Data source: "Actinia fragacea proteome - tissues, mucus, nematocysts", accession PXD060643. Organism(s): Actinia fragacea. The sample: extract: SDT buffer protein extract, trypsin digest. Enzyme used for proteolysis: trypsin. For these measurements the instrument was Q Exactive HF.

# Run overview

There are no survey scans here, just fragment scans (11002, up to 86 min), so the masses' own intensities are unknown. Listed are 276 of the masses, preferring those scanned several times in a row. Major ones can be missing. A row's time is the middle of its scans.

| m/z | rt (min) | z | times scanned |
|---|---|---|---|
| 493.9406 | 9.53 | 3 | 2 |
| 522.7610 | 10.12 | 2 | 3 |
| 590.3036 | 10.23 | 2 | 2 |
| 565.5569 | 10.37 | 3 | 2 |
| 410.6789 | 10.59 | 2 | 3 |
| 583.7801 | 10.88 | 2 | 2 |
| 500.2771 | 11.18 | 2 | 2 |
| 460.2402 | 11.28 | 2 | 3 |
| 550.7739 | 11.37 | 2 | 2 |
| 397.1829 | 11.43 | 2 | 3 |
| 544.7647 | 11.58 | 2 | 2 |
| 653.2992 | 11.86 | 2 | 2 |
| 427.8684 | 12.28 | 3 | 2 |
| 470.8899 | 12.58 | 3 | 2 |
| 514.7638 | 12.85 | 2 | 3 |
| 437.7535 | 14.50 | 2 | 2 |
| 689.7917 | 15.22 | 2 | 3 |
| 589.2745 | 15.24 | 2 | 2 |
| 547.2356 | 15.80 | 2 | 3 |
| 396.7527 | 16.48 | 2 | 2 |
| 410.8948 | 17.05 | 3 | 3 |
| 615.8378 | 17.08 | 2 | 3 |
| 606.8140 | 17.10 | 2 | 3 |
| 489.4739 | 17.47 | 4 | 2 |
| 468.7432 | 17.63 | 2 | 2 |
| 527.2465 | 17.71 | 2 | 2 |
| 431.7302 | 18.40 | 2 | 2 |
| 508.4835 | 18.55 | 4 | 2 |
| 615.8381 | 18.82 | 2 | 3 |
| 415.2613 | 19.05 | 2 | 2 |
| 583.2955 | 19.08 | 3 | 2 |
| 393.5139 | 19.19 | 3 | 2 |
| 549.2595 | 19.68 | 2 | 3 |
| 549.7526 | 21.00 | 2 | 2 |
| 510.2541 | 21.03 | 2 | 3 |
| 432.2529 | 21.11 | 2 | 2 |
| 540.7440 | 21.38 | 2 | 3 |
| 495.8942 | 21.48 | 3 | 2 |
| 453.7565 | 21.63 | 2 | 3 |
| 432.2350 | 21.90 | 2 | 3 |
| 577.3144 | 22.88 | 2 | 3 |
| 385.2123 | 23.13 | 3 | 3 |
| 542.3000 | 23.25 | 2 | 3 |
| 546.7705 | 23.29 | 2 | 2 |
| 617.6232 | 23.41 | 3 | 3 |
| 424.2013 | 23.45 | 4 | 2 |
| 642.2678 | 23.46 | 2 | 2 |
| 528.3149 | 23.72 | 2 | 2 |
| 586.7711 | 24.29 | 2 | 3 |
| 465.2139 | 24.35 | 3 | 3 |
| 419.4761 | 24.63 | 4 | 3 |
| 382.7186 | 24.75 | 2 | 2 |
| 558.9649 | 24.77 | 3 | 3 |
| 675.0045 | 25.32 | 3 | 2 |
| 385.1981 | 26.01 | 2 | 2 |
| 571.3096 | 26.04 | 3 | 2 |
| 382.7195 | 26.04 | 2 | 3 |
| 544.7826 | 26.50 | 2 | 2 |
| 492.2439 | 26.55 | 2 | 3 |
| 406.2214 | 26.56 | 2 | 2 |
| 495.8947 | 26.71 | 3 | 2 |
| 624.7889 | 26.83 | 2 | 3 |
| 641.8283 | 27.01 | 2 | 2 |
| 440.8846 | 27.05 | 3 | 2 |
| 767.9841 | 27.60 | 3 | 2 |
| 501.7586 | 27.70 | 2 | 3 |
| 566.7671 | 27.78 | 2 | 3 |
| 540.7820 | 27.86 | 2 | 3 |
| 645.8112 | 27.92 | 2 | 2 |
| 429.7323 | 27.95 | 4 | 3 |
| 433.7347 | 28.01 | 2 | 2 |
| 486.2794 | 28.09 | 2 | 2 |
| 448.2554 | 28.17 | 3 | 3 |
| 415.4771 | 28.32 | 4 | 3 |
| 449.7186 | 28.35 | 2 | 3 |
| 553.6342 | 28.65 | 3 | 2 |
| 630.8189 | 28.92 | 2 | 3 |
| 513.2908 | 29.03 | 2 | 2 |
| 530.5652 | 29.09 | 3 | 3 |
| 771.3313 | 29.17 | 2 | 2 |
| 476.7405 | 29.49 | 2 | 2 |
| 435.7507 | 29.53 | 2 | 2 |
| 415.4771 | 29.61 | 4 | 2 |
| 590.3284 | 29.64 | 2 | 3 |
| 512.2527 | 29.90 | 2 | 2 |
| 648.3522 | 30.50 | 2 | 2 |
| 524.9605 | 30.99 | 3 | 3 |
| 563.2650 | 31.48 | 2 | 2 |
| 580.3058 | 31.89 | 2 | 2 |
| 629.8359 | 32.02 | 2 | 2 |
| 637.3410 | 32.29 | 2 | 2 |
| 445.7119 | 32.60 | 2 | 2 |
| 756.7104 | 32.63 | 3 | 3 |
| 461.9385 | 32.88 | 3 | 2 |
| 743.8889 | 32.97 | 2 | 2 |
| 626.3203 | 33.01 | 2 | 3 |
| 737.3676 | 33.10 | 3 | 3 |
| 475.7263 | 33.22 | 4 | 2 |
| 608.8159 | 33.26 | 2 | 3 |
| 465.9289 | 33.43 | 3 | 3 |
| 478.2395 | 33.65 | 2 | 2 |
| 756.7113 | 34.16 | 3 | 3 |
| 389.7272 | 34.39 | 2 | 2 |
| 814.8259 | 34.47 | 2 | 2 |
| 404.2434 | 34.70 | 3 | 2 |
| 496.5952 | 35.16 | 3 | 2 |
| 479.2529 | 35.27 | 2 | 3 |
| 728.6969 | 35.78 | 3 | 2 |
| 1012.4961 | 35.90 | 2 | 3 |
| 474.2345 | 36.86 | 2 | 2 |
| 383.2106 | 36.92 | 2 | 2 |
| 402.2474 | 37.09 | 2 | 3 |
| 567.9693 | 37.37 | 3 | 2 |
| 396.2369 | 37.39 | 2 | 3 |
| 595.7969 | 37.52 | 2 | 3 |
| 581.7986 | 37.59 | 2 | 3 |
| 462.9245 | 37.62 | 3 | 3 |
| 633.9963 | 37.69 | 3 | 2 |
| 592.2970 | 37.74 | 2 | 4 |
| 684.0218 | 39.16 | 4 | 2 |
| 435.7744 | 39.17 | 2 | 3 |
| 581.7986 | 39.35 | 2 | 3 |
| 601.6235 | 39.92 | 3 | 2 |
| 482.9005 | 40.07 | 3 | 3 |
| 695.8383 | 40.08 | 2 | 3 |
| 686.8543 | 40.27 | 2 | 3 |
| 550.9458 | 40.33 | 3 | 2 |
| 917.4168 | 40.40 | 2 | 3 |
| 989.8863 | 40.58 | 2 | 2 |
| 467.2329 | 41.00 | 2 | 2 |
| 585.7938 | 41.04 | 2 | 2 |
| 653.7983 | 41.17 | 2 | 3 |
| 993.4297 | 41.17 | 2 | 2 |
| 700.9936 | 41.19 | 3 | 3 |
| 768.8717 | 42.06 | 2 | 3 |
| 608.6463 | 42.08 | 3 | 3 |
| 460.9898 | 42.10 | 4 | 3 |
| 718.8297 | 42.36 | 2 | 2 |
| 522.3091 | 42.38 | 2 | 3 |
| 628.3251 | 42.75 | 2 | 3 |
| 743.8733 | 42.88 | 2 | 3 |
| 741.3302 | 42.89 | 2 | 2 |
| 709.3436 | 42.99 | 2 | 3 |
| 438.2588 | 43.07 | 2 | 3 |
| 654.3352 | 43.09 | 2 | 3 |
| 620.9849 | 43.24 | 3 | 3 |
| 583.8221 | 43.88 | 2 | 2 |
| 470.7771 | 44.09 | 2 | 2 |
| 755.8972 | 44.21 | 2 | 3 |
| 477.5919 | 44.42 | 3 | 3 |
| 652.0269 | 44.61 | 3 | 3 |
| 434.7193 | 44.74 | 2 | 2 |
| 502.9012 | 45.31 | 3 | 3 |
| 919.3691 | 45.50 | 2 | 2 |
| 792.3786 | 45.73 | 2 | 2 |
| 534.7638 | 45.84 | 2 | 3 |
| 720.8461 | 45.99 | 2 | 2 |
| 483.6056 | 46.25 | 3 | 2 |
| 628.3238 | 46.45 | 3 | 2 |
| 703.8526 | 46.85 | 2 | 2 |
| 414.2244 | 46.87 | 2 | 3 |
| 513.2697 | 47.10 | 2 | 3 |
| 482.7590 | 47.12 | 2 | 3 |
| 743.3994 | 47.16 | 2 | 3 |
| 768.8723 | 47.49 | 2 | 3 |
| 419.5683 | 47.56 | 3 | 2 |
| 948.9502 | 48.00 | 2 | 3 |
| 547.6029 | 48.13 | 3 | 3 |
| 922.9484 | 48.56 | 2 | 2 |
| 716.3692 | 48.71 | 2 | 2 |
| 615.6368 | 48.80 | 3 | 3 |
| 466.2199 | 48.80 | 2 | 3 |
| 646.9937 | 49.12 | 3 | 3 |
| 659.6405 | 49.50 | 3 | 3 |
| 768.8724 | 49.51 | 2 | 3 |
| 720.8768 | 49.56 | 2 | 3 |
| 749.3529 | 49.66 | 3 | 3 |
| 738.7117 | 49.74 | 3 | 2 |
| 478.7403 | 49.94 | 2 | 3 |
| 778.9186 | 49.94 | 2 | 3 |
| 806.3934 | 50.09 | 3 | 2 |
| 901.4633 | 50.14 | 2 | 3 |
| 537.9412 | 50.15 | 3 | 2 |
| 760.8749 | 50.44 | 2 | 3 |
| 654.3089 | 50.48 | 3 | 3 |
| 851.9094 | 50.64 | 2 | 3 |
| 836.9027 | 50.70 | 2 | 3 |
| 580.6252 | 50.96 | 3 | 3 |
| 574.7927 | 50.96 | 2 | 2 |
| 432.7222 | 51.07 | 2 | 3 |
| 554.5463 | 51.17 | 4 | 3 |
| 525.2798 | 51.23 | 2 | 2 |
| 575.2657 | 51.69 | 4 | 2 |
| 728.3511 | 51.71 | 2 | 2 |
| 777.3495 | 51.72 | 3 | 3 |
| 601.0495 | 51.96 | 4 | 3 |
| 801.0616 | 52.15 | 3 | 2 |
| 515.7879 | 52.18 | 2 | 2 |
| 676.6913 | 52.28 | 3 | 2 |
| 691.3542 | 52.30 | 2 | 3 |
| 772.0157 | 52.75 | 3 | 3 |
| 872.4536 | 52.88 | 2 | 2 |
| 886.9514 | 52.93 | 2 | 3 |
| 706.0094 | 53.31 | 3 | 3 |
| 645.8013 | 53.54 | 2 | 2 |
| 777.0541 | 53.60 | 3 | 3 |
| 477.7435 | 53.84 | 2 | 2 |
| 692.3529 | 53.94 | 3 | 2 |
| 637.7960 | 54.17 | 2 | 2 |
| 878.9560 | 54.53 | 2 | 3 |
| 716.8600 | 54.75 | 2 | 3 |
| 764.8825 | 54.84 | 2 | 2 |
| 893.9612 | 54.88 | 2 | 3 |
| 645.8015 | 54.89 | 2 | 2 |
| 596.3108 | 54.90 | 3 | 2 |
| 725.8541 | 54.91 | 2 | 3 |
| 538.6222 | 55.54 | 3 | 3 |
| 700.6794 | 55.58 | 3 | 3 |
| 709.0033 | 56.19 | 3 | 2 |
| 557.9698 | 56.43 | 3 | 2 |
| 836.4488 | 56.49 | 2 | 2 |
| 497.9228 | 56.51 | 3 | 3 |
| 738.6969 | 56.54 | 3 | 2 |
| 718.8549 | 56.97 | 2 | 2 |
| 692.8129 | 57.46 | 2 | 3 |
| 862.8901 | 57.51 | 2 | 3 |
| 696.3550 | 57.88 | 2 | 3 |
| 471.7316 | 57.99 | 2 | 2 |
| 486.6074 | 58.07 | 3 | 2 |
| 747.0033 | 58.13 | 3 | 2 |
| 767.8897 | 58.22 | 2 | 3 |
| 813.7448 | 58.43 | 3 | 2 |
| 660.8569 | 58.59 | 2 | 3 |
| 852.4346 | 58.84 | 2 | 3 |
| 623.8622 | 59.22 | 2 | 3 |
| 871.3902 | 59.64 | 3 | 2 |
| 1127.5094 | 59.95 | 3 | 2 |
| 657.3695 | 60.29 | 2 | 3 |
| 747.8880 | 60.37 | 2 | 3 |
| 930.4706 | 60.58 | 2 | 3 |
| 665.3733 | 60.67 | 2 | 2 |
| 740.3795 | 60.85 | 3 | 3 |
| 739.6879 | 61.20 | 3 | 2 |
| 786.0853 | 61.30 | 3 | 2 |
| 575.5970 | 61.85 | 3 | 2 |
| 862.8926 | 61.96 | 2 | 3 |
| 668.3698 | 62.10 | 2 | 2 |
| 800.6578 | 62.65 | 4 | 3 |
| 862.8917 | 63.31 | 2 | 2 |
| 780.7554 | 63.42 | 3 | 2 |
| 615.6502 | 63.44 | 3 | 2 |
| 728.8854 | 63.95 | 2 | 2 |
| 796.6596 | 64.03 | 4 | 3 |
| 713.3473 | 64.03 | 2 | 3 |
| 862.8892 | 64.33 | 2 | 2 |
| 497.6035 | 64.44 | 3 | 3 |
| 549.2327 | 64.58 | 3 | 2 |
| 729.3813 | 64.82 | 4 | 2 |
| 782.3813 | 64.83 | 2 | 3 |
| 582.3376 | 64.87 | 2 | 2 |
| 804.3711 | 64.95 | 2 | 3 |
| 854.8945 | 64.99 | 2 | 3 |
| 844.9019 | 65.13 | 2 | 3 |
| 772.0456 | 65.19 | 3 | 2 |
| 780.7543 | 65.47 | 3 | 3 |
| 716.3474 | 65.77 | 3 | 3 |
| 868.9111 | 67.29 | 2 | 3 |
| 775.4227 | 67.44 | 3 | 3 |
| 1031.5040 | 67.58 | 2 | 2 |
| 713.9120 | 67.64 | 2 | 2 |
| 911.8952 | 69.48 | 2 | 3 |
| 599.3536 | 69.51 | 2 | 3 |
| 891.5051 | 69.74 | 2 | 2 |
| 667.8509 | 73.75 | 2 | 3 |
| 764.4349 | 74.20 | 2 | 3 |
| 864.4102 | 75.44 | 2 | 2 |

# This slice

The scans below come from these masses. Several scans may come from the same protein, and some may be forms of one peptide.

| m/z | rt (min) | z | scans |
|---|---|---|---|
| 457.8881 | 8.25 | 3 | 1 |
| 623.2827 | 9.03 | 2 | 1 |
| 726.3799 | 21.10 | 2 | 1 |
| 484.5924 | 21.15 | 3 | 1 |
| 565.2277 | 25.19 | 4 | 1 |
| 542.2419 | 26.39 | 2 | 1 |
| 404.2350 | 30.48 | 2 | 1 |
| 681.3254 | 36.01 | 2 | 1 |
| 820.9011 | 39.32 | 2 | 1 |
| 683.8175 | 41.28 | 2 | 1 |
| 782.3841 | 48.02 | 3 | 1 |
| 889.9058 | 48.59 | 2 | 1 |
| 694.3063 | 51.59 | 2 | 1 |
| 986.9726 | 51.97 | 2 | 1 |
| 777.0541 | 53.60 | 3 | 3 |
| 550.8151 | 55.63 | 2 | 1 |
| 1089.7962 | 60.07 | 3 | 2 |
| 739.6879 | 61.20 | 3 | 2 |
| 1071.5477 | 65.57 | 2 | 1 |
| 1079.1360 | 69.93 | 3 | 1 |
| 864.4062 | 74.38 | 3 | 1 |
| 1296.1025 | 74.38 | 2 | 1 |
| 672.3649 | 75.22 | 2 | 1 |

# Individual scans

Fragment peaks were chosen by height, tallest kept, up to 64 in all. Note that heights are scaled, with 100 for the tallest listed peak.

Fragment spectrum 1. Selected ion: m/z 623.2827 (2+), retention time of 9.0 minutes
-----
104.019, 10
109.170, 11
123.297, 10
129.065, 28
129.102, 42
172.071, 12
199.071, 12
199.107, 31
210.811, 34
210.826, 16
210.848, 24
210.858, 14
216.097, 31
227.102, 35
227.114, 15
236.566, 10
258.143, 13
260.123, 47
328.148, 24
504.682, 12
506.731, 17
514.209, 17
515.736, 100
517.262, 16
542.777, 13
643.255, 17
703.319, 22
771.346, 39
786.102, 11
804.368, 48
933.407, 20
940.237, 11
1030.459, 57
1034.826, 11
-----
Putative peptide: TNPETGEEKPSG (0.99)
Peak annotations: 199.07 [b2-NH3+], 199.11 [int PE-CO], 216.10 [b2+], 227.10 [int PE], 258.14 [int EK], 260.12 [y3+], 328.15 [int PET], 506.73 [y10-H2O++], 514.21 [int PETGE], 515.74 [y10++], 517.26 [y5+], 643.26 [int PETGEE], 703.32 [y7+], 804.37 [y8+], 933.41 [y9+], 1030.46 [y10+]

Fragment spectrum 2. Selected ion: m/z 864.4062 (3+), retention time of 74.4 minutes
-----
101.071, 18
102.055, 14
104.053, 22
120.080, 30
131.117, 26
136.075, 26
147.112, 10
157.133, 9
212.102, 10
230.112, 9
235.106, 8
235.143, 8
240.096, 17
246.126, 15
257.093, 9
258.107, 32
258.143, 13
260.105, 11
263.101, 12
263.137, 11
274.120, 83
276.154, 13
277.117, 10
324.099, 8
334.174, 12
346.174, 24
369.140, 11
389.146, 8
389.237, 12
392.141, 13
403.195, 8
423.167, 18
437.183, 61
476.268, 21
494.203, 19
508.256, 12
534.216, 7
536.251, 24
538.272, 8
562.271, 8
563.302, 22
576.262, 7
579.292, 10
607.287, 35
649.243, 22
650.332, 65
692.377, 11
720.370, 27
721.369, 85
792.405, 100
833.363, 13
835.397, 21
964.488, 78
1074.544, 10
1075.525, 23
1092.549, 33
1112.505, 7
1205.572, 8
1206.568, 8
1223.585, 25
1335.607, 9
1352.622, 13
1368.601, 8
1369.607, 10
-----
Putative peptide: LC(cam)YVALDFEQEMQTAAASSSLEK (0.99)
Peak annotations: 101.07 [Q immonium], 102.06 [E immonium], 104.05 [M immonium], 120.08 [F immonium], 136.08 [Y immonium], 147.11 [y1+], 212.10 [int QT-H2O], 230.11 [int QT], 235.11 [int DF-CO], 235.14 [int YV-CO], 240.10 [int EQ-H2O], 246.13 [a2+], 258.11 [int EQ], 258.14 [y2-H2O+], 260.11 [int MQ], 263.10 [int DF], 263.14 [int YV], 274.12 [b2+], 276.15 [y2+], 277.12 [int FE], 324.10 [int C(cam)Y], 334.17 [int YVA], 389.15 [int QEM], 389.24 [y3+], 392.14 [int DFE], 423.17 [int C(cam)YV], 437.18 [b3+], 476.27 [y4+], 494.20 [int C(cam)YVA], 508.26 [a4+], 534.22 [int FEQE], 536.25 [b4+], 563.30 [y5+], 579.29 [a5+], 607.29 [b5+], 650.33 [y6+], 692.38 [a6+], 720.37 [b6+], 721.37 [y7+], 792.41 [y8+], 835.40 [b7+], 964.49 [y10+], 1074.54 [y11-H2O+], 1075.53 [y11-NH3+], 1092.55 [y11+], 1205.57 [y12-H2O+], 1206.57 [y12-NH3+], 1223.59 [y12+], 1335.61 [y13-NH3+], 1352.62 [y13+], 1368.60 [b11+], 1369.61 [b11+ iso1]

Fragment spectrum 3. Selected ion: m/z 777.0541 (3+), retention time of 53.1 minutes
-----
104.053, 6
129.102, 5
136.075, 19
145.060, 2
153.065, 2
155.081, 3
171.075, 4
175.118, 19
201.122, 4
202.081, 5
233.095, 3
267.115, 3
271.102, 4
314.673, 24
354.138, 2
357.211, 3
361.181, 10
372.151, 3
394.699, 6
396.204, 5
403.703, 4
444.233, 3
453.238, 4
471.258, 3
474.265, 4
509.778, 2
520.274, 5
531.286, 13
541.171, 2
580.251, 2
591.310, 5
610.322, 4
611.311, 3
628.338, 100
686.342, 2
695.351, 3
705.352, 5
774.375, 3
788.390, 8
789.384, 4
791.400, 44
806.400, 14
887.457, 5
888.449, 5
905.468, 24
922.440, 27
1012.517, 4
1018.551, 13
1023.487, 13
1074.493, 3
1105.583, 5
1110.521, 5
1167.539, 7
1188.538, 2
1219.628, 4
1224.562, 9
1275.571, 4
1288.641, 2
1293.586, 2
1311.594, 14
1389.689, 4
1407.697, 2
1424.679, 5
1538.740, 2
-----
Putative peptide: KDLYANTVLSGGSTMYPGIADR (0.99)
Peak annotations: 104.05 [M immonium], 136.08 [Y immonium], 145.06 [int SG], 155.08 [int PG], 175.12 [y1+], 201.12 [int TV], 202.08 [int SGG], 233.10 [int TM], 314.67 [y6++], 357.21 [b3+], 361.18 [y3+], 394.70 [b7-H2O++], 396.20 [y7++], 403.70 [b7++], 444.23 [b8-H2O++], 453.24 [b8++], 474.27 [y4+], 509.78 [b9++], 520.27 [b4+], 531.29 [y5+], 591.31 [b5+], 610.32 [b12++], 611.31 [y6-NH3+], 628.34 [y6+], 695.35 [b14-H2O++], 705.35 [b6+], 774.38 [y7-NH3+], 788.39 [b7-H2O+], 791.40 [y7+], 806.40 [b7+], 887.46 [b8-H2O+], 888.45 [b8-NH3+], 905.47 [b8+], 922.44 [y8+], 1018.55 [b9+], 1023.49 [y9+], 1105.58 [b10+], 1110.52 [y10+], 1167.54 [y11+], 1219.63 [b12+], 1224.56 [y12+], 1288.64 [b13-H2O+], 1293.59 [y13-H2O+], 1311.59 [y13+], 1389.69 [b14-H2O+], 1407.70 [b14+], 1424.68 [y14+], 1538.74 [b15+]

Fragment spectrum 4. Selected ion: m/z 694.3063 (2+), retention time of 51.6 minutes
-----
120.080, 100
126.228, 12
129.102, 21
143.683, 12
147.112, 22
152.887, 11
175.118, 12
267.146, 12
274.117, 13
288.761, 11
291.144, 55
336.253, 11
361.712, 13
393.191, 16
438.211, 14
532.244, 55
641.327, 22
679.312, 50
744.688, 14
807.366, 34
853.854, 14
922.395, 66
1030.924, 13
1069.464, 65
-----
Putative peptide: GGGFFDQFGGENR (0.99)
Peak annotations: 120.08 [F immonium], 175.12 [y1+], 532.24 [y5+], 679.31 [y6+], 807.37 [y7+], 922.40 [y8+], 1069.46 [y9+]

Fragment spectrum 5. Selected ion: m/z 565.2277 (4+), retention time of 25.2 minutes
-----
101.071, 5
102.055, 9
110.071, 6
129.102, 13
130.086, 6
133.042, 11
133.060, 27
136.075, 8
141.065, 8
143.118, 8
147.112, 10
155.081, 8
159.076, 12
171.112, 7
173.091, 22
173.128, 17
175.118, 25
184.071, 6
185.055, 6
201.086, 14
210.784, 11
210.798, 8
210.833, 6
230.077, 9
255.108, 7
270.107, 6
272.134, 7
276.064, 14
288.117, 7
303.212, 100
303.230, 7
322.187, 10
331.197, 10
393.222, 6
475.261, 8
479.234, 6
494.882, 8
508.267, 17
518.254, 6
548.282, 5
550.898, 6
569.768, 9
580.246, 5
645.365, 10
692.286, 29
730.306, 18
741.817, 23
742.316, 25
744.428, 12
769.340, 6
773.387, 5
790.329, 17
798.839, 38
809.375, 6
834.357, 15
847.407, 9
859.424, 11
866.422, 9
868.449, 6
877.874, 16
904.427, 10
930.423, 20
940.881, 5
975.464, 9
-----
Putative peptide: unknown

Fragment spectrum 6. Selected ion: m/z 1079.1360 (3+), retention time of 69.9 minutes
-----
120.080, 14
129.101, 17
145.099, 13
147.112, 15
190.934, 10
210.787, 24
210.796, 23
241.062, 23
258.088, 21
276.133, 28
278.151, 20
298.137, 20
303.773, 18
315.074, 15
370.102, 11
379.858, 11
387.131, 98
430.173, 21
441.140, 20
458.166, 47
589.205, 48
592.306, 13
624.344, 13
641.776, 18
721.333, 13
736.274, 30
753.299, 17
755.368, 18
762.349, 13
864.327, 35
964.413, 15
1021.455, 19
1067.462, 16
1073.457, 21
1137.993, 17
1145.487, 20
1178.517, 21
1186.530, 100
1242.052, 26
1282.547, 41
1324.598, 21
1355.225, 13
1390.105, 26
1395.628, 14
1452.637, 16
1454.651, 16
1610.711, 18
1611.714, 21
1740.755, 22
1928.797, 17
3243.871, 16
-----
Putative peptide: C(cam)PEAMFQPSFLGMESAGIHETC(cam)YNSIMK (0.99)
Peak annotations: 120.08 [F immonium], 129.10 [y1-H2O+], 147.11 [y1+], 258.09 [b2+], 276.13 [int FQ], 278.15 [y2+], 298.14 [int PEA], 387.13 [b3+], 430.17 [a4+], 458.17 [b4+], 589.21 [b5+], 592.31 [y5+], 641.78 [y10++], 736.27 [b6+], 755.37 [y6+], 762.35 [y13++], 864.33 [b7+], 964.41 [y17++], 1073.46 [prec-NH3+++], 1137.99 [y20++], 1145.49 [y9+], 1186.53 [y21++], 1242.05 [y22-NH3++], 1282.55 [y10+], 1395.63 [y11+], 1452.64 [y12+], 1610.71 [y14+], 1611.71 [y14+ iso1]

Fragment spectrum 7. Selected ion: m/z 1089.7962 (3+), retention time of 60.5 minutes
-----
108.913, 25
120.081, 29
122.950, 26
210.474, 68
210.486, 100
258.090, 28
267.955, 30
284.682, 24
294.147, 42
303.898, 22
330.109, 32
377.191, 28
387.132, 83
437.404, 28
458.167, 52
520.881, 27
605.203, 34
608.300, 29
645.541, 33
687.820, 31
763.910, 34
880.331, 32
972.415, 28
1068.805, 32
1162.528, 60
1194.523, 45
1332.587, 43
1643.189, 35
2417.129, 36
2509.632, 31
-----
Against scan 6, the neutral mass is about 31.98 Da heavier. Shared peaks include scan 6's b2+, b3+ and b4+.
Putative peptide: C(cam)PEAM(ox)FQPSFLGMESAGIHETC(cam)YNSIM(ox)K (0.90)
Peak annotations: 120.08 [F immonium], 258.09 [b2+], 294.15 [y2+], 387.13 [b3+], 458.17 [b4+], 605.20 [b5+], 608.30 [y5+], 880.33 [b7+], 972.42 [y17++], 1162.53 [y21-CH4SO++], 1194.52 [y21++]

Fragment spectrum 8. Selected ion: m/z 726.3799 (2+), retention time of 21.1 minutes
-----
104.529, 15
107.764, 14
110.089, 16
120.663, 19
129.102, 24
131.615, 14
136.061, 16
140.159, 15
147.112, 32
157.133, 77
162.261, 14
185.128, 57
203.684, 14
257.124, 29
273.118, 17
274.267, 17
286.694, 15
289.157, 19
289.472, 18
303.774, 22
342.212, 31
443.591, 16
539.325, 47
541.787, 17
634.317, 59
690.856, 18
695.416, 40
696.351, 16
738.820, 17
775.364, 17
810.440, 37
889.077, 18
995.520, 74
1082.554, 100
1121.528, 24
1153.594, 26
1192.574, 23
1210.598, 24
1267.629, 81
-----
Putative peptide: ALGGASGQDGVHAALK (0.90)
Peak annotations: 129.10 [y1-H2O+], 147.11 [y1+], 157.13 [a2+], 185.13 [b2+], 273.12 [int SGQ], 539.33 [y5+], 541.79 [y11++], 634.32 [y14++], 690.86 [y15++], 695.42 [y7+], 810.44 [y8+], 995.52 [y10+], 1082.55 [y11+], 1121.53 [b13+], 1153.59 [y12+], 1192.57 [b14+], 1210.60 [y13+], 1267.63 [y14+]

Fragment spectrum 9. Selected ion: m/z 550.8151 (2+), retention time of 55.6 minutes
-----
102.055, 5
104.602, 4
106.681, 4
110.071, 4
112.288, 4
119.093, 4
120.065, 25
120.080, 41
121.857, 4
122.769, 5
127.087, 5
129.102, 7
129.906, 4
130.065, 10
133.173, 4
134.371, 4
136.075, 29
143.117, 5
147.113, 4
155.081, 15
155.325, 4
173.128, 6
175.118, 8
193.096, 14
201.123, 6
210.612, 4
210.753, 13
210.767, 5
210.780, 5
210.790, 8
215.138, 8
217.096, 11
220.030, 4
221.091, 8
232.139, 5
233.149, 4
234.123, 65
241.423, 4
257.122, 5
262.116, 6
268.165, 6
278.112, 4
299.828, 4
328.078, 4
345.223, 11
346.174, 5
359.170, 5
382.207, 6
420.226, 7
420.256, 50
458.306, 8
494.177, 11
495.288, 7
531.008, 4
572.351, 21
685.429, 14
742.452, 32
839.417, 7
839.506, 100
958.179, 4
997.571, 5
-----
Putative peptide: NFPGINIIGR (0.99)
Peak annotations: 120.08 [F immonium], 127.09 [int PG-CO], 155.08 [int PG], 175.12 [y1+], 232.14 [y2+], 234.12 [a2+], 262.12 [b2+], 268.17 [int PGI], 345.22 [y3+], 359.17 [b3+], 382.21 [int PGIN], 420.26 [y8++], 458.31 [y4+], 495.29 [int PGINI], 572.35 [y5+], 685.43 [y6+], 742.45 [y7+], 839.51 [y8+]

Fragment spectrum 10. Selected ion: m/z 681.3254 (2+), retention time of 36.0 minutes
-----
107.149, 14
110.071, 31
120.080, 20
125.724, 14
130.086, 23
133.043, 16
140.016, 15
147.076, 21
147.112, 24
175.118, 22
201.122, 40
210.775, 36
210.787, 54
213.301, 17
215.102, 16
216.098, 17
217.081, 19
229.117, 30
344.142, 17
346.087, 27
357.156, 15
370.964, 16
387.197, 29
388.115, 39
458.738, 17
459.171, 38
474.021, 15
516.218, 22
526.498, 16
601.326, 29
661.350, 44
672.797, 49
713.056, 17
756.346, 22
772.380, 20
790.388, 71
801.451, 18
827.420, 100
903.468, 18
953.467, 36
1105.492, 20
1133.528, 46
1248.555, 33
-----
Putative peptide: IDDDIEGLNTEK (0.99)
Peak annotations: 130.09 [y1-NH3+], 147.11 [y1+], 201.12 [a2+], 229.12 [b2+], 344.14 [b3+], 346.09 [int DDD], 459.17 [b4+], 661.35 [y6+], 772.38 [y7-H2O+], 790.39 [y7+], 903.47 [y8+], 1133.53 [y10+], 1248.56 [y11+]
Likely interfering peptide: QEM(ox)MPETLPDR [z=2] - 175.12 [y1+], 387.20 [y3+], 601.33 [y5+], 827.42 [y7+], 1105.49 [y9+]

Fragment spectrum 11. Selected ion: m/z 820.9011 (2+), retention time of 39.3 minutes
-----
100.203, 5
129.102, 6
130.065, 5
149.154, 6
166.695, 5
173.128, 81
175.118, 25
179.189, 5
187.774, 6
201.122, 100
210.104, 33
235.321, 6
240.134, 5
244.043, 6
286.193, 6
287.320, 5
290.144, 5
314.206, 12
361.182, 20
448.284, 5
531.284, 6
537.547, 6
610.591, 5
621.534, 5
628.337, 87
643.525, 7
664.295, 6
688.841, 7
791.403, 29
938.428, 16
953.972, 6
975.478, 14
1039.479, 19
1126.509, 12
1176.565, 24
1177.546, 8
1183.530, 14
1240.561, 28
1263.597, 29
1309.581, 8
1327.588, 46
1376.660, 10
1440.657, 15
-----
Putative peptide: LSLSPNM(ox)NTYLTDR (0.90)
Peak annotations: 173.13 [a2+], 175.12 [y1+], 201.12 [b2+], 290.14 [y2+], 314.21 [b3+], 664.30 [y11++], 1176.57 [y10-CH4SO+], 1240.56 [y10+], 1263.60 [y11-CH4SO+], 1309.58 [y11-H2O+], 1327.59 [y11+]

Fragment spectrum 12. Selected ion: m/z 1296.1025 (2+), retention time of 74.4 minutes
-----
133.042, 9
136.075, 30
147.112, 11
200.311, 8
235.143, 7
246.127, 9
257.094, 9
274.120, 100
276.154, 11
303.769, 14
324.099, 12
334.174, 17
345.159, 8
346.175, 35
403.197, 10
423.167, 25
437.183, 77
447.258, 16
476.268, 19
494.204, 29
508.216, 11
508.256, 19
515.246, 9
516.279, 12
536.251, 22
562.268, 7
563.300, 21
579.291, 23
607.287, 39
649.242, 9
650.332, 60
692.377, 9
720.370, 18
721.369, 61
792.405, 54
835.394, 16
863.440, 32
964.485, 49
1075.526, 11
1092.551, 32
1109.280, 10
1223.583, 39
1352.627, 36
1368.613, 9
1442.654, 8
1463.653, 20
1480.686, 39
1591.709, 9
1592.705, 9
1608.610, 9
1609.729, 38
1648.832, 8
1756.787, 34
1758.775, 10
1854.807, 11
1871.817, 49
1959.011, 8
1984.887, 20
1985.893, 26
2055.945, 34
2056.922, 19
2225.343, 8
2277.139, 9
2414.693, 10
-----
Same neutral mass as scan 2, at another charge and at about the same time. Shared peaks include scan 2's y5+, y6+, y7+, y8+, y10+, y11+, y12+ and y13+.
Putative peptide: LC(cam)YVALDFEQEMQTAAASSSLEK (0.99)
Peak annotations: 133.04 [C(cam) immonium], 136.08 [Y immonium], 147.11 [y1+], 246.13 [a2+], 274.12 [b2+], 276.15 [y2+], 324.10 [int C(cam)Y], 334.17 [int YVA], 423.17 [int C(cam)YV], 437.18 [b3+], 447.26 [int YVAL], 476.27 [y4+], 494.20 [int C(cam)YVA], 508.26 [a4+], 536.25 [b4+], 563.30 [y5+], 579.29 [a5+], 607.29 [b5+], 650.33 [y6+], 692.38 [a6+], 720.37 [b6+], 721.37 [y7+], 792.41 [y8+], 835.39 [b7+], 863.44 [y9+], 964.49 [y10+], 1075.53 [y11-NH3+], 1092.55 [y11+], 1223.58 [y12+], 1352.63 [y13+], 1368.61 [b11+], 1463.65 [y14-NH3+], 1480.69 [y14+], 1591.71 [y15-H2O+], 1592.71 [y15-NH3+], 1609.73 [y15+], 1756.79 [y16+], 1854.81 [y17-NH3+], 1871.82 [y17+], 2055.95 [y19+]

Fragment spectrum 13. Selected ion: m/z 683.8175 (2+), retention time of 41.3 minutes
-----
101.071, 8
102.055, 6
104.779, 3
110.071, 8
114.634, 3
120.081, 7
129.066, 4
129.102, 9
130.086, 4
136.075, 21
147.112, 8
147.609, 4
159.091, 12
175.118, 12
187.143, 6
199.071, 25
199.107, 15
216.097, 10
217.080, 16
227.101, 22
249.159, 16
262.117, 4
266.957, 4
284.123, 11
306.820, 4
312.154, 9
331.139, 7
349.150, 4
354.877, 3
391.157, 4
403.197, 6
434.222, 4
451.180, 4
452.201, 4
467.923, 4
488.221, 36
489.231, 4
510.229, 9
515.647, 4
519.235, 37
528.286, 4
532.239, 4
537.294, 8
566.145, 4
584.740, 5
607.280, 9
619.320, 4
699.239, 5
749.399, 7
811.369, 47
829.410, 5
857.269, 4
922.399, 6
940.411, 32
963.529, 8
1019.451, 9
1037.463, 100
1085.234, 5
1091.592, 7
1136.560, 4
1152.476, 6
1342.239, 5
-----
Putative peptide: unidentified

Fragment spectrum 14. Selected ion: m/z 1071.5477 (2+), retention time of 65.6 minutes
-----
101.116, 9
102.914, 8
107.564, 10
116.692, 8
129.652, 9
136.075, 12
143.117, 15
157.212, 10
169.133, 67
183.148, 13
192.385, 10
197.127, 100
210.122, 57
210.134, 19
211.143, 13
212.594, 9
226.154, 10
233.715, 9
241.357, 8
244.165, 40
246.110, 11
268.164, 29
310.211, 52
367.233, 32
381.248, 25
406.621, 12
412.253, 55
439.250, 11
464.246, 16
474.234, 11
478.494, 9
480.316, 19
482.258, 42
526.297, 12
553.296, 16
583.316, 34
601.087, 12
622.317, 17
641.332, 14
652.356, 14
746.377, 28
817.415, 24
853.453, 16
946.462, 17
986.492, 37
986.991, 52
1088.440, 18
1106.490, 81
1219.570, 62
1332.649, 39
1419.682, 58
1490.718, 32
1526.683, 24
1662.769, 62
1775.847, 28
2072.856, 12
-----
Putative peptide: AVPVLGDASLLC(cam)EAYGNPAPK (0.99)
Peak annotations: 136.08 [Y immonium], 143.12 [a2+], 169.13 [int VP-CO], 197.13 [int VP], 226.15 [y2-H2O+], 244.17 [y2+], 268.16 [b3+], 310.21 [int PVL], 367.23 [b4+], 412.25 [y4+], 474.23 [int SLLC(cam)], 480.32 [b5+], 482.26 [int PVLGD], 526.30 [y5+], 553.30 [int PVLGDA], 583.32 [y6+], 652.36 [b7+], 746.38 [y7+], 817.42 [y8+], 946.46 [y9+], 986.49 [y19++], 986.99 [y19++ iso1], 1106.49 [y10+], 1219.57 [y11+], 1332.65 [y12+], 1419.68 [y13+], 1490.72 [y14+], 1662.77 [y16+], 1775.85 [y17+]

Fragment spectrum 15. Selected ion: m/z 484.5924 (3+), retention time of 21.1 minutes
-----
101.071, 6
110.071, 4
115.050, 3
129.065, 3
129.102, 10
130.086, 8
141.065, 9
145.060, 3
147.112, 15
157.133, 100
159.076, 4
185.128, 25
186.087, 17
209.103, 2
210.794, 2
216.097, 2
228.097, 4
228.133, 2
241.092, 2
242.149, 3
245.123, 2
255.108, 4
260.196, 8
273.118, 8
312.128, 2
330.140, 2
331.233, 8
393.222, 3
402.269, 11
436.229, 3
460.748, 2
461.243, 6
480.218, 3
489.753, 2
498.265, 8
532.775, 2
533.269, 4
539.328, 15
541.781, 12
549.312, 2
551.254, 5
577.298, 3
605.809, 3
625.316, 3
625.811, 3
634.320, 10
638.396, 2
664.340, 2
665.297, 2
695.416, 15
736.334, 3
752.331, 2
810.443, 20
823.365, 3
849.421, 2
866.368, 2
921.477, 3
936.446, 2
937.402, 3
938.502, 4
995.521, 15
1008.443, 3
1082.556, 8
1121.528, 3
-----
The same neutral mass as scan 8, in a different charge state and at about the same time. Shared peaks include scan 8's y1+, y5+, y7+, y8+, y10+, y11+, y11++ and y14++.
Putative peptide: ALGGASGQDGVHAALK (0.99)
Peak annotations: 101.07 [Q immonium], 110.07 [H immonium], 115.05 [int GG], 129.07 [int GA], 129.10 [y1-H2O+], 130.09 [y1-NH3+], 141.07 [int AS-H2O], 145.06 [int SG], 147.11 [y1+], 157.13 [a2+], 159.08 [int AS], 185.13 [b2+], 186.09 [int GQ], 209.10 [int HA], 216.10 [int GAS], 228.13 [int LGG], 242.15 [b3+], 255.11 [int SGQ-H2O], 260.20 [y2+], 273.12 [int SGQ], 331.23 [y3+], 393.22 [int HAAL], 402.27 [y4+], 460.75 [y9-H2O++], 461.24 [y9-NH3++], 489.75 [y10-NH3++], 498.27 [y10++], 532.78 [y11-H2O++], 533.27 [y11-NH3++], 539.33 [y5+], 541.78 [y11++], 577.30 [y12++], 605.81 [y13++], 625.32 [y14-H2O++], 625.81 [y14-NH3++], 634.32 [y14++], 638.40 [y6+], 695.42 [y7+], 810.44 [y8+], 921.48 [y9-NH3+], 938.50 [y9+], 995.52 [y10+], 1082.56 [y11+], 1121.53 [b13+]

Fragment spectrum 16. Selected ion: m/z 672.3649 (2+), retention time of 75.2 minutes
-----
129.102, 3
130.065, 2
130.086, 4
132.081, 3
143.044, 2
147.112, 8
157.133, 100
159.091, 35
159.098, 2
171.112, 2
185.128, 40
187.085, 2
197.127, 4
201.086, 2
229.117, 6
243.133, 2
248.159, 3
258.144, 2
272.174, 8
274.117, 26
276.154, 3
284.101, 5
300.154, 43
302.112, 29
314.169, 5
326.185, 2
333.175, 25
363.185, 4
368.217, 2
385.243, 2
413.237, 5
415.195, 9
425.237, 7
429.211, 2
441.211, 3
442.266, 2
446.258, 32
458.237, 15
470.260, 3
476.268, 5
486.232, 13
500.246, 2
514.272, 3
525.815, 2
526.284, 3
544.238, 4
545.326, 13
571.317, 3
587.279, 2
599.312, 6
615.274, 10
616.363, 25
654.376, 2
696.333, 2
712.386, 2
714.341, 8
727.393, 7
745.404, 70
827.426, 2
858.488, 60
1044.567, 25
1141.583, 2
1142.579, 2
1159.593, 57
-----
Putative peptide: AIDWIEAVLGEK (0.99)
Peak annotations: 129.10 [y1-H2O+], 130.09 [y1-NH3+], 147.11 [y1+], 157.13 [a2+], 159.09 [W immonium], 171.11 [int AV], 185.13 [b2+], 201.09 [int EA], 229.12 [int ID], 243.13 [int IE], 258.14 [y2-H2O+], 274.12 [int DW-CO], 276.15 [y2+], 300.15 [b3+], 302.11 [int DW], 314.17 [int IEA], 333.18 [y3+], 413.24 [int IEAV], 415.20 [int IDW], 429.21 [int WIE], 446.26 [y4+], 458.24 [a4+], 486.23 [b4+], 500.25 [int WIEA], 514.27 [y9-NH3++], 544.24 [int DWIE], 545.33 [y5+], 571.32 [a5+], 599.31 [b5+], 616.36 [y6+], 727.39 [y7-H2O+], 745.40 [y7+], 858.49 [y8+], 1044.57 [y9+], 1141.58 [y10-H2O+], 1142.58 [y10-H2O+ iso1], 1159.59 [y10+]

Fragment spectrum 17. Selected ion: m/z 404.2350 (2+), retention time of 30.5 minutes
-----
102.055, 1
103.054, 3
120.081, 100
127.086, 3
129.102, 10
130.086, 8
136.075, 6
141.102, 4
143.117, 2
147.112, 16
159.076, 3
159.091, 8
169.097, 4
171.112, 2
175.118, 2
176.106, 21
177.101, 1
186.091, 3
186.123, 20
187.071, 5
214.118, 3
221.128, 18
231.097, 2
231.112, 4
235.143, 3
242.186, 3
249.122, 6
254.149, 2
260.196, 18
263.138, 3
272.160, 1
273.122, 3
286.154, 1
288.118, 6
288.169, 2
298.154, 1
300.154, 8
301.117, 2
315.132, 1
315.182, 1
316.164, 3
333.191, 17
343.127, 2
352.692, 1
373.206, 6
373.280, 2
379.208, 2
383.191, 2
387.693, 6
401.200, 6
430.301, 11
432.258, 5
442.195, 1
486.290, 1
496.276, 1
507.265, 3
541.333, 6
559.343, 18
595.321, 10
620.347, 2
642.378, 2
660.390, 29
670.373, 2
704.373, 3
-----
Putative peptide: FTEGILK (0.99)
Peak annotations: 102.06 [E immonium], 120.08 [F immonium], 129.10 [y1-H2O+], 130.09 [y1-NH3+], 143.12 [int GI-CO], 147.11 [y1+], 159.08 [int EG-CO], 171.11 [int GI], 187.07 [int EG], 221.13 [a2+], 231.10 [int TE], 231.11 [b2-H2O+], 242.19 [y2-H2O+], 249.12 [b2+], 260.20 [y2+], 288.12 [int TEG], 300.15 [int EGI], 373.28 [y3+], 401.20 [int TEGI], 430.30 [y4+], 541.33 [y5-H2O+], 559.34 [y5+], 642.38 [y6-H2O+], 660.39 [y6+]

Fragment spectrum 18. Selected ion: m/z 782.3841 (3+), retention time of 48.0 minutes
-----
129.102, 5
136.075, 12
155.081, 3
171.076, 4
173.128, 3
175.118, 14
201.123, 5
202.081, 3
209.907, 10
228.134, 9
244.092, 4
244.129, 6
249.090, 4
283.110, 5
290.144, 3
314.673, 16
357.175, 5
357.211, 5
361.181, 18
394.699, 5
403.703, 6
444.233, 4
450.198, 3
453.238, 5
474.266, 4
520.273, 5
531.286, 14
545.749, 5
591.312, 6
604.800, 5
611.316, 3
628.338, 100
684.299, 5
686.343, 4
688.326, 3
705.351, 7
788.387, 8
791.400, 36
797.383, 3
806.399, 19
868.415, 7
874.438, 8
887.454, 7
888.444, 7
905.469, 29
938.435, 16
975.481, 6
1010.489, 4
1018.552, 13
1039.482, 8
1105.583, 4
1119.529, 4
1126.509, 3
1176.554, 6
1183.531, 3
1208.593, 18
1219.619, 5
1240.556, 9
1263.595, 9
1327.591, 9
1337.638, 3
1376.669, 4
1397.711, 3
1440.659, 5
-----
Relative to scan 3, this peptide measures about 15.99 Da heavier. The peaks in common include that scan's b12+, y1+, y3+, y4+, y5+, y6+, y6++ and y7+. Shifted by that mass: that scan's y8+ to 938.44, y9+ to 1039.48, y10+ to 1126.51, y11+ to 1183.53, y12+ to 1240.56.
Putative peptide: KDLYANTVLSGGSTM(ox)YPGIADR (0.99)
Peak annotations: 136.08 [Y immonium], 155.08 [int PG], 173.13 [int TV-CO], 175.12 [y1+], 201.12 [int TV], 202.08 [int SGG], 244.13 [b2+], 249.09 [int TM(ox)], 290.14 [y2+], 314.67 [y6++], 357.18 [int GIAD], 357.21 [b3+], 361.18 [y3+], 394.70 [b7-H2O++], 403.70 [b7++], 444.23 [b8-H2O++], 450.20 [int YANT], 453.24 [b8++], 474.27 [y4+], 520.27 [b4+], 531.29 [y5+], 591.31 [b5+], 611.32 [y6-NH3+], 628.34 [y6+], 688.33 [b6-NH3+], 705.35 [b6+], 788.39 [b7-H2O+], 791.40 [y7+], 806.40 [b7+], 874.44 [y8-CH4SO+], 887.45 [b8-H2O+], 888.44 [b8-NH3+], 905.47 [b8+], 938.44 [y8+], 975.48 [y9-CH4SO+], 1018.55 [b9+], 1039.48 [y9+], 1105.58 [b10+], 1126.51 [y10+], 1176.55 [y12-CH4SO+], 1183.53 [y11+], 1219.62 [b12+], 1240.56 [y12+], 1263.60 [y13-CH4SO+], 1327.59 [y13+], 1376.67 [y14-CH4SO+], 1440.66 [y14+]

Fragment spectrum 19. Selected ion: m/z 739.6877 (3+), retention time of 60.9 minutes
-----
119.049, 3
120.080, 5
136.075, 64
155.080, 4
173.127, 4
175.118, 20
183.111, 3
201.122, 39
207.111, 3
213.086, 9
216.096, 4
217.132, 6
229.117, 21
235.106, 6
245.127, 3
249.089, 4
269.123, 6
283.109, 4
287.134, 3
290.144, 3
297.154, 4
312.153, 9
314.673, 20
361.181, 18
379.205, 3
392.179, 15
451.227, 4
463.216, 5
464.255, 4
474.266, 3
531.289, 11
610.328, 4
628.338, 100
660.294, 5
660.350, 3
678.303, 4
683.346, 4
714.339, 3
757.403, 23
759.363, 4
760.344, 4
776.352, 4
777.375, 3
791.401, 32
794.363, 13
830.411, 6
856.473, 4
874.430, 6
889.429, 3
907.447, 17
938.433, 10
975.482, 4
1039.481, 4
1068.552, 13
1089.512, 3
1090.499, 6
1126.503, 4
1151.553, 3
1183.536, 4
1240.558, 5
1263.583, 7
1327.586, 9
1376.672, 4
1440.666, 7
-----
Compared with scan 18, the neutral mass is about 128.09 Da lighter. Recurring here: scan 18's y7+, y8+, y9+, y10+, y11+, y12+, y13+ and y14+. Shifted by that mass: scan 18's b3+ to 229.12 (b2+ here), b4+ to 392.18 (b3+ here), b5+ to 463.22 (b4+ here), b7+ to 678.30 (b6+ here), b8+ to 777.38 (b7+ here).
Putative peptide: DLYANTVLSGGSTM(ox)YPGIADR (0.99)
Peak annotations: 136.08 [Y immonium], 155.08 [int PG], 175.12 [y1+], 201.12 [a2+], 207.11 [int YA-CO], 216.10 [int NT], 229.12 [b2+], 235.11 [int YA], 249.09 [int TM(ox)], 269.12 [int ANT-H2O], 287.13 [int ANT], 290.14 [y2+], 314.67 [y6++], 361.18 [y3+], 392.18 [b3+], 463.22 [b4+], 474.27 [y4+], 531.29 [y5+], 610.33 [y6-H2O+], 628.34 [y6+], 660.29 [b6-H2O+], 678.30 [b6+], 759.36 [b7-H2O+], 760.34 [b7-NH3+], 777.38 [b7+], 791.40 [y7+], 938.43 [y8+], 975.48 [y9-CH4SO+], 1039.48 [y9+], 1126.50 [y10+], 1183.54 [y11+], 1240.56 [y12+], 1263.58 [y13-CH4SO+], 1327.59 [y13+], 1376.67 [y14-CH4SO+], 1440.67 [y14+]
Likely interfering peptide: ELHAVEDIPFPDVPPEVTSK [z=3] - 451.23 [b4+], 660.35 [y6+], 757.40 [y7+], 794.36 [b7+], 856.47 [y8+], 907.45 [b8+], 1068.55 [y10+]

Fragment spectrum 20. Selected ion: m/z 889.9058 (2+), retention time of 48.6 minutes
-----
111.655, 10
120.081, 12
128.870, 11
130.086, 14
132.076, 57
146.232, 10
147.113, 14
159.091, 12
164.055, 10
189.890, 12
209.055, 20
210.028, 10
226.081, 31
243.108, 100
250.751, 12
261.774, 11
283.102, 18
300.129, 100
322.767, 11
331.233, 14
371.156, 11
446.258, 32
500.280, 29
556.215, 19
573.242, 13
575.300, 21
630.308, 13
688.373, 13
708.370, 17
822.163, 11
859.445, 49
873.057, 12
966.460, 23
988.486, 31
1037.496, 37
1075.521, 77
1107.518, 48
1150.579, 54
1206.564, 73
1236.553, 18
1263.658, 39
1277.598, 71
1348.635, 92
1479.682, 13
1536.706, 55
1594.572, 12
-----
Putative peptide: NQGMAAMSEGNLEDAIK (0.99)
Peak annotations: 130.09 [y1-NH3+], 147.11 [y1+], 226.08 [b2-NH3+], 243.11 [b2+], 283.10 [b3-NH3+], 300.13 [b3+], 331.23 [y3+], 446.26 [y4+], 556.22 [b6-NH3+], 573.24 [b6+], 575.30 [y5+], 859.45 [y8+], 988.49 [y9+], 1075.52 [y10+], 1206.56 [y11+], 1277.60 [y12+], 1348.64 [y13+], 1479.68 [y14+], 1536.71 [y15+]
Likely interfering peptide: DSSVQILAEEAHPLDR [z=2] - 500.28 [y4+], 630.31 [b6+], 966.46 [y8+], 1037.50 [y9+], 1150.58 [y10+], 1263.66 [y11+]

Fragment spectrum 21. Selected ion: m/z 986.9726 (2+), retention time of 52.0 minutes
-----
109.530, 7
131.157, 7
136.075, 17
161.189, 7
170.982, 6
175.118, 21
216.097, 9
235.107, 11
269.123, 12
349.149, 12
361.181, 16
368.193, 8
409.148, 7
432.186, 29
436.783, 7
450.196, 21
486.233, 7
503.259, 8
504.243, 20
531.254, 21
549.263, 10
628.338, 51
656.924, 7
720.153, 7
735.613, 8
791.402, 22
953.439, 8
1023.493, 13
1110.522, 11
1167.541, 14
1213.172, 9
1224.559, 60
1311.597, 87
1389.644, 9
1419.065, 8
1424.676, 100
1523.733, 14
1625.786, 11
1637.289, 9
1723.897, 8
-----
Compared with scan 3, this peptide measures about 356.21 Da lighter. Shared peaks include that scan's y6+, y7+, y9+, y10+, y11+, y12+, y13+ and y14+. Moved by the same mass: that scan's b5+ to 235.11 (b2+ here), b6+ to 349.15 (b3+ here), b7+ to 450.20 (b4+ here), b8+ to 549.26 (b5+ here).
Putative peptide: YANTVLSGGSTMYPGIADR (0.99)
Peak annotations: 136.08 [Y immonium], 175.12 [y1+], 216.10 [int NT], 235.11 [b2+], 349.15 [b3+], 361.18 [y3+], 432.19 [b4-H2O+], 450.20 [b4+], 531.25 [b5-H2O+], 549.26 [b5+], 628.34 [y6+], 791.40 [y7+], 1023.49 [y9+], 1110.52 [y10+], 1167.54 [y11+], 1224.56 [y12+], 1311.60 [y13+], 1424.68 [y14+], 1523.73 [y15+]

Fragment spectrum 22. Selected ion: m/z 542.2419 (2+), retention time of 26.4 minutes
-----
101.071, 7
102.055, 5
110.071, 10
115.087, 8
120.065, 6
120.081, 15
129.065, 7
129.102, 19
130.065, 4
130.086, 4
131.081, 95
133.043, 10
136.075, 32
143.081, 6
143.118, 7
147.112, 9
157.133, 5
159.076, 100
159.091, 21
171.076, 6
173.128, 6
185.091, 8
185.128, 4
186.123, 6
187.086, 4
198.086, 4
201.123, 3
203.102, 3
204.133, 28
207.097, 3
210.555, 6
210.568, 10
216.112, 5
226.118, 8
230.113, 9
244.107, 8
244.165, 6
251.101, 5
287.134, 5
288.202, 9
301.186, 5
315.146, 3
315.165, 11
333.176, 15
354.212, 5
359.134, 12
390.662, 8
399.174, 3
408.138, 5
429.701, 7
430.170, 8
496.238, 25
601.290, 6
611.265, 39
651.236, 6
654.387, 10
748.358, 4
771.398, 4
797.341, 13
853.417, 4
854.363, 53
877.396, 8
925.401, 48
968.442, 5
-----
Putative peptide: SAAGWDYEGK (0.99)
Peak annotations: 101.07 [int AG-CO], 102.06 [E immonium], 115.09 [int AA-CO], 129.07 [int AG], 129.10 [y1-H2O+], 130.09 [y1-NH3+], 131.08 [a2+], 136.08 [Y immonium], 143.08 [int AA], 147.11 [y1+], 159.08 [b2+], 159.09 [W immonium], 186.12 [y2-H2O+], 204.13 [y2+], 216.11 [int GW-CO], 230.11 [b3+], 244.11 [int GW], 287.13 [b4+], 315.15 [int AGW], 315.17 [y3-H2O+], 333.18 [y3+], 359.13 [int GWD], 390.66 [y6-NH3++], 399.17 [y6++], 408.14 [int DYE], 430.17 [int AGWD], 496.24 [y4+], 611.27 [y5+], 797.34 [y6+], 854.36 [y7+], 925.40 [y8+]

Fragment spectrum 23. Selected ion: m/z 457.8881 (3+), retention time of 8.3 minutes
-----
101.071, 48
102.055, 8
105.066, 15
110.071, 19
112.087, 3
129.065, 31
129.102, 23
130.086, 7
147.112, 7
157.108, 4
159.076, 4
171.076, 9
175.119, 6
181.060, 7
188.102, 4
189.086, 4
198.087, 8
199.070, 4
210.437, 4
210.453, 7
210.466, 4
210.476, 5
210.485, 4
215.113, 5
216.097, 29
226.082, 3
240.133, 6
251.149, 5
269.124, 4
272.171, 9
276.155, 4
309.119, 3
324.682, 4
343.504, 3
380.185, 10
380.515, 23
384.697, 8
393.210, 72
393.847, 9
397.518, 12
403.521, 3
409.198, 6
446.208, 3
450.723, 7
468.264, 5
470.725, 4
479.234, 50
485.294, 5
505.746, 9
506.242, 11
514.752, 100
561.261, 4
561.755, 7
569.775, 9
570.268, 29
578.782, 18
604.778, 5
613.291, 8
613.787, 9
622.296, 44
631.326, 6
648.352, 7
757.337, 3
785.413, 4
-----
Putative peptide: not identified

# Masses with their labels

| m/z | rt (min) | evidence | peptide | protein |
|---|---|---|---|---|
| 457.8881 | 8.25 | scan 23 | unassigned | - |
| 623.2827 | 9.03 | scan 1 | TNPETGEEKPSG | Eukaryotic translation initiation factor 4H (A0A6P8J947) |
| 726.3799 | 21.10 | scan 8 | ALGGASGQDGVHAALK | Transgelin (A0A6P8HBT5) |
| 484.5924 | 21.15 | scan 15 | ALGGASGQDGVHAALK | Transgelin (A0A6P8HBT5) |
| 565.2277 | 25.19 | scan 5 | unassigned | - |
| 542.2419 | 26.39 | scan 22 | SAAGWDYEGK | Src substrate cortactin-like (A0A6P8HNF6) |
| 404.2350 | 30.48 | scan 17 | FTEGILK | Hsc70-interacting protein-like isoform X1 (A0A6P8H644) |
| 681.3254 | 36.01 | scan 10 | IDDDIEGLNTEK | Ankyrin repeat domain-containing protein 36B-like (A0A6P8IFX8) |
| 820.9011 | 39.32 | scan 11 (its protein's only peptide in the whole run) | LSLSPNM(ox)NTYLTDR | Allatostatin-A receptor-like (A0A6P8I1X3) (rests on one peptide) |
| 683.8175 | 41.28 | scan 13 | unassigned | - |
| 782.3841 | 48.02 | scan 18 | KDLYANTVLSGGSTM(ox)YPGIADR | Actin, cytoplasmic-like (A0A6P8IJM9) |
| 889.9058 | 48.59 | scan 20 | NQGMAAMSEGNLEDAIK | Hsc70-interacting protein-like isoform X1 (A0A6P8H644) |
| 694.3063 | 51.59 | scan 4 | GGGFFDQFGGENR | Eukaryotic translation initiation factor 4H (A0A6P8J947) |
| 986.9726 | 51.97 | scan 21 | YANTVLSGGSTMYPGIADR | Actin, cytoplasmic-like (A0A6P8IJM9) |
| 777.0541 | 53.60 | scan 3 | KDLYANTVLSGGSTMYPGIADR | Actin, cytoplasmic-like (A0A6P8IJM9) |
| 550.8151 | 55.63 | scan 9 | NFPGINIIGR | Uncharacterized protein LOC116286317 (A0A6P8H7E4) |
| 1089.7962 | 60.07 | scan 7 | C(cam)PEAM(ox)FQPSFLGMESAGIHETC(cam)YNSIM(ox)K | Actin, cytoplasmic-like (A0A6P8IJM9) |
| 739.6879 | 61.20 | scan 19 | DLYANTVLSGGSTM(ox)YPGIADR | Actin, cytoplasmic-like (A0A6P8IJM9) |
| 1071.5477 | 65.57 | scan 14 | AVPVLGDASLLC(cam)EAYGNPAPK | Fibronectin type III domain-containing protein-like (A0A6P8GZP3) |
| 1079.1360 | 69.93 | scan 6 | C(cam)PEAMFQPSFLGMESAGIHETC(cam)YNSIMK | Actin, cytoplasmic-like (A0A6P8IJM9) |
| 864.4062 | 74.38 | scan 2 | LC(cam)YVALDFEQEMQTAAASSSLEK | Actin, cytoplasmic-like (A0A6P8IJM9) |
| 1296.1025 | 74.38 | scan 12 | LC(cam)YVALDFEQEMQTAAASSSLEK | Actin, cytoplasmic-like (A0A6P8IJM9) |
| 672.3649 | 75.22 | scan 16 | AIDWIEAVLGEK | Transgelin (A0A6P8HBT5) |

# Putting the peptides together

- Scans 1 and 4: 2 peptides of Eukaryotic translation initiation factor 4H (LOC116308082, A0A6P8J947, Actinia tenebrosa). These scans cover residues 13-25 and 267-278 of its 278 residues.
- Scans 2, 3, 6, 7, 12, 18, 19 and 21: 5 peptides of Actin, cytoplasmic-like (LOC116301916, A0A6P8IJM9, Actinia tenebrosa). These scans cover residues 217-239, 258-285 and 292-313 of its 376 residues.
- Scans 8, 15 and 16: 2 peptides of Transgelin (LOC116290234, A0A6P8HBT5, Actinia tenebrosa). These scans cover residues 30-57 of its 195 residues.
- Scans 17 and 20: 2 peptides of Hsc70-interacting protein-like isoform X1 (LOC116288312, A0A6P8H644, Actinia tenebrosa). These scans cover residues 129-145 and 147-153 of its 465 residues.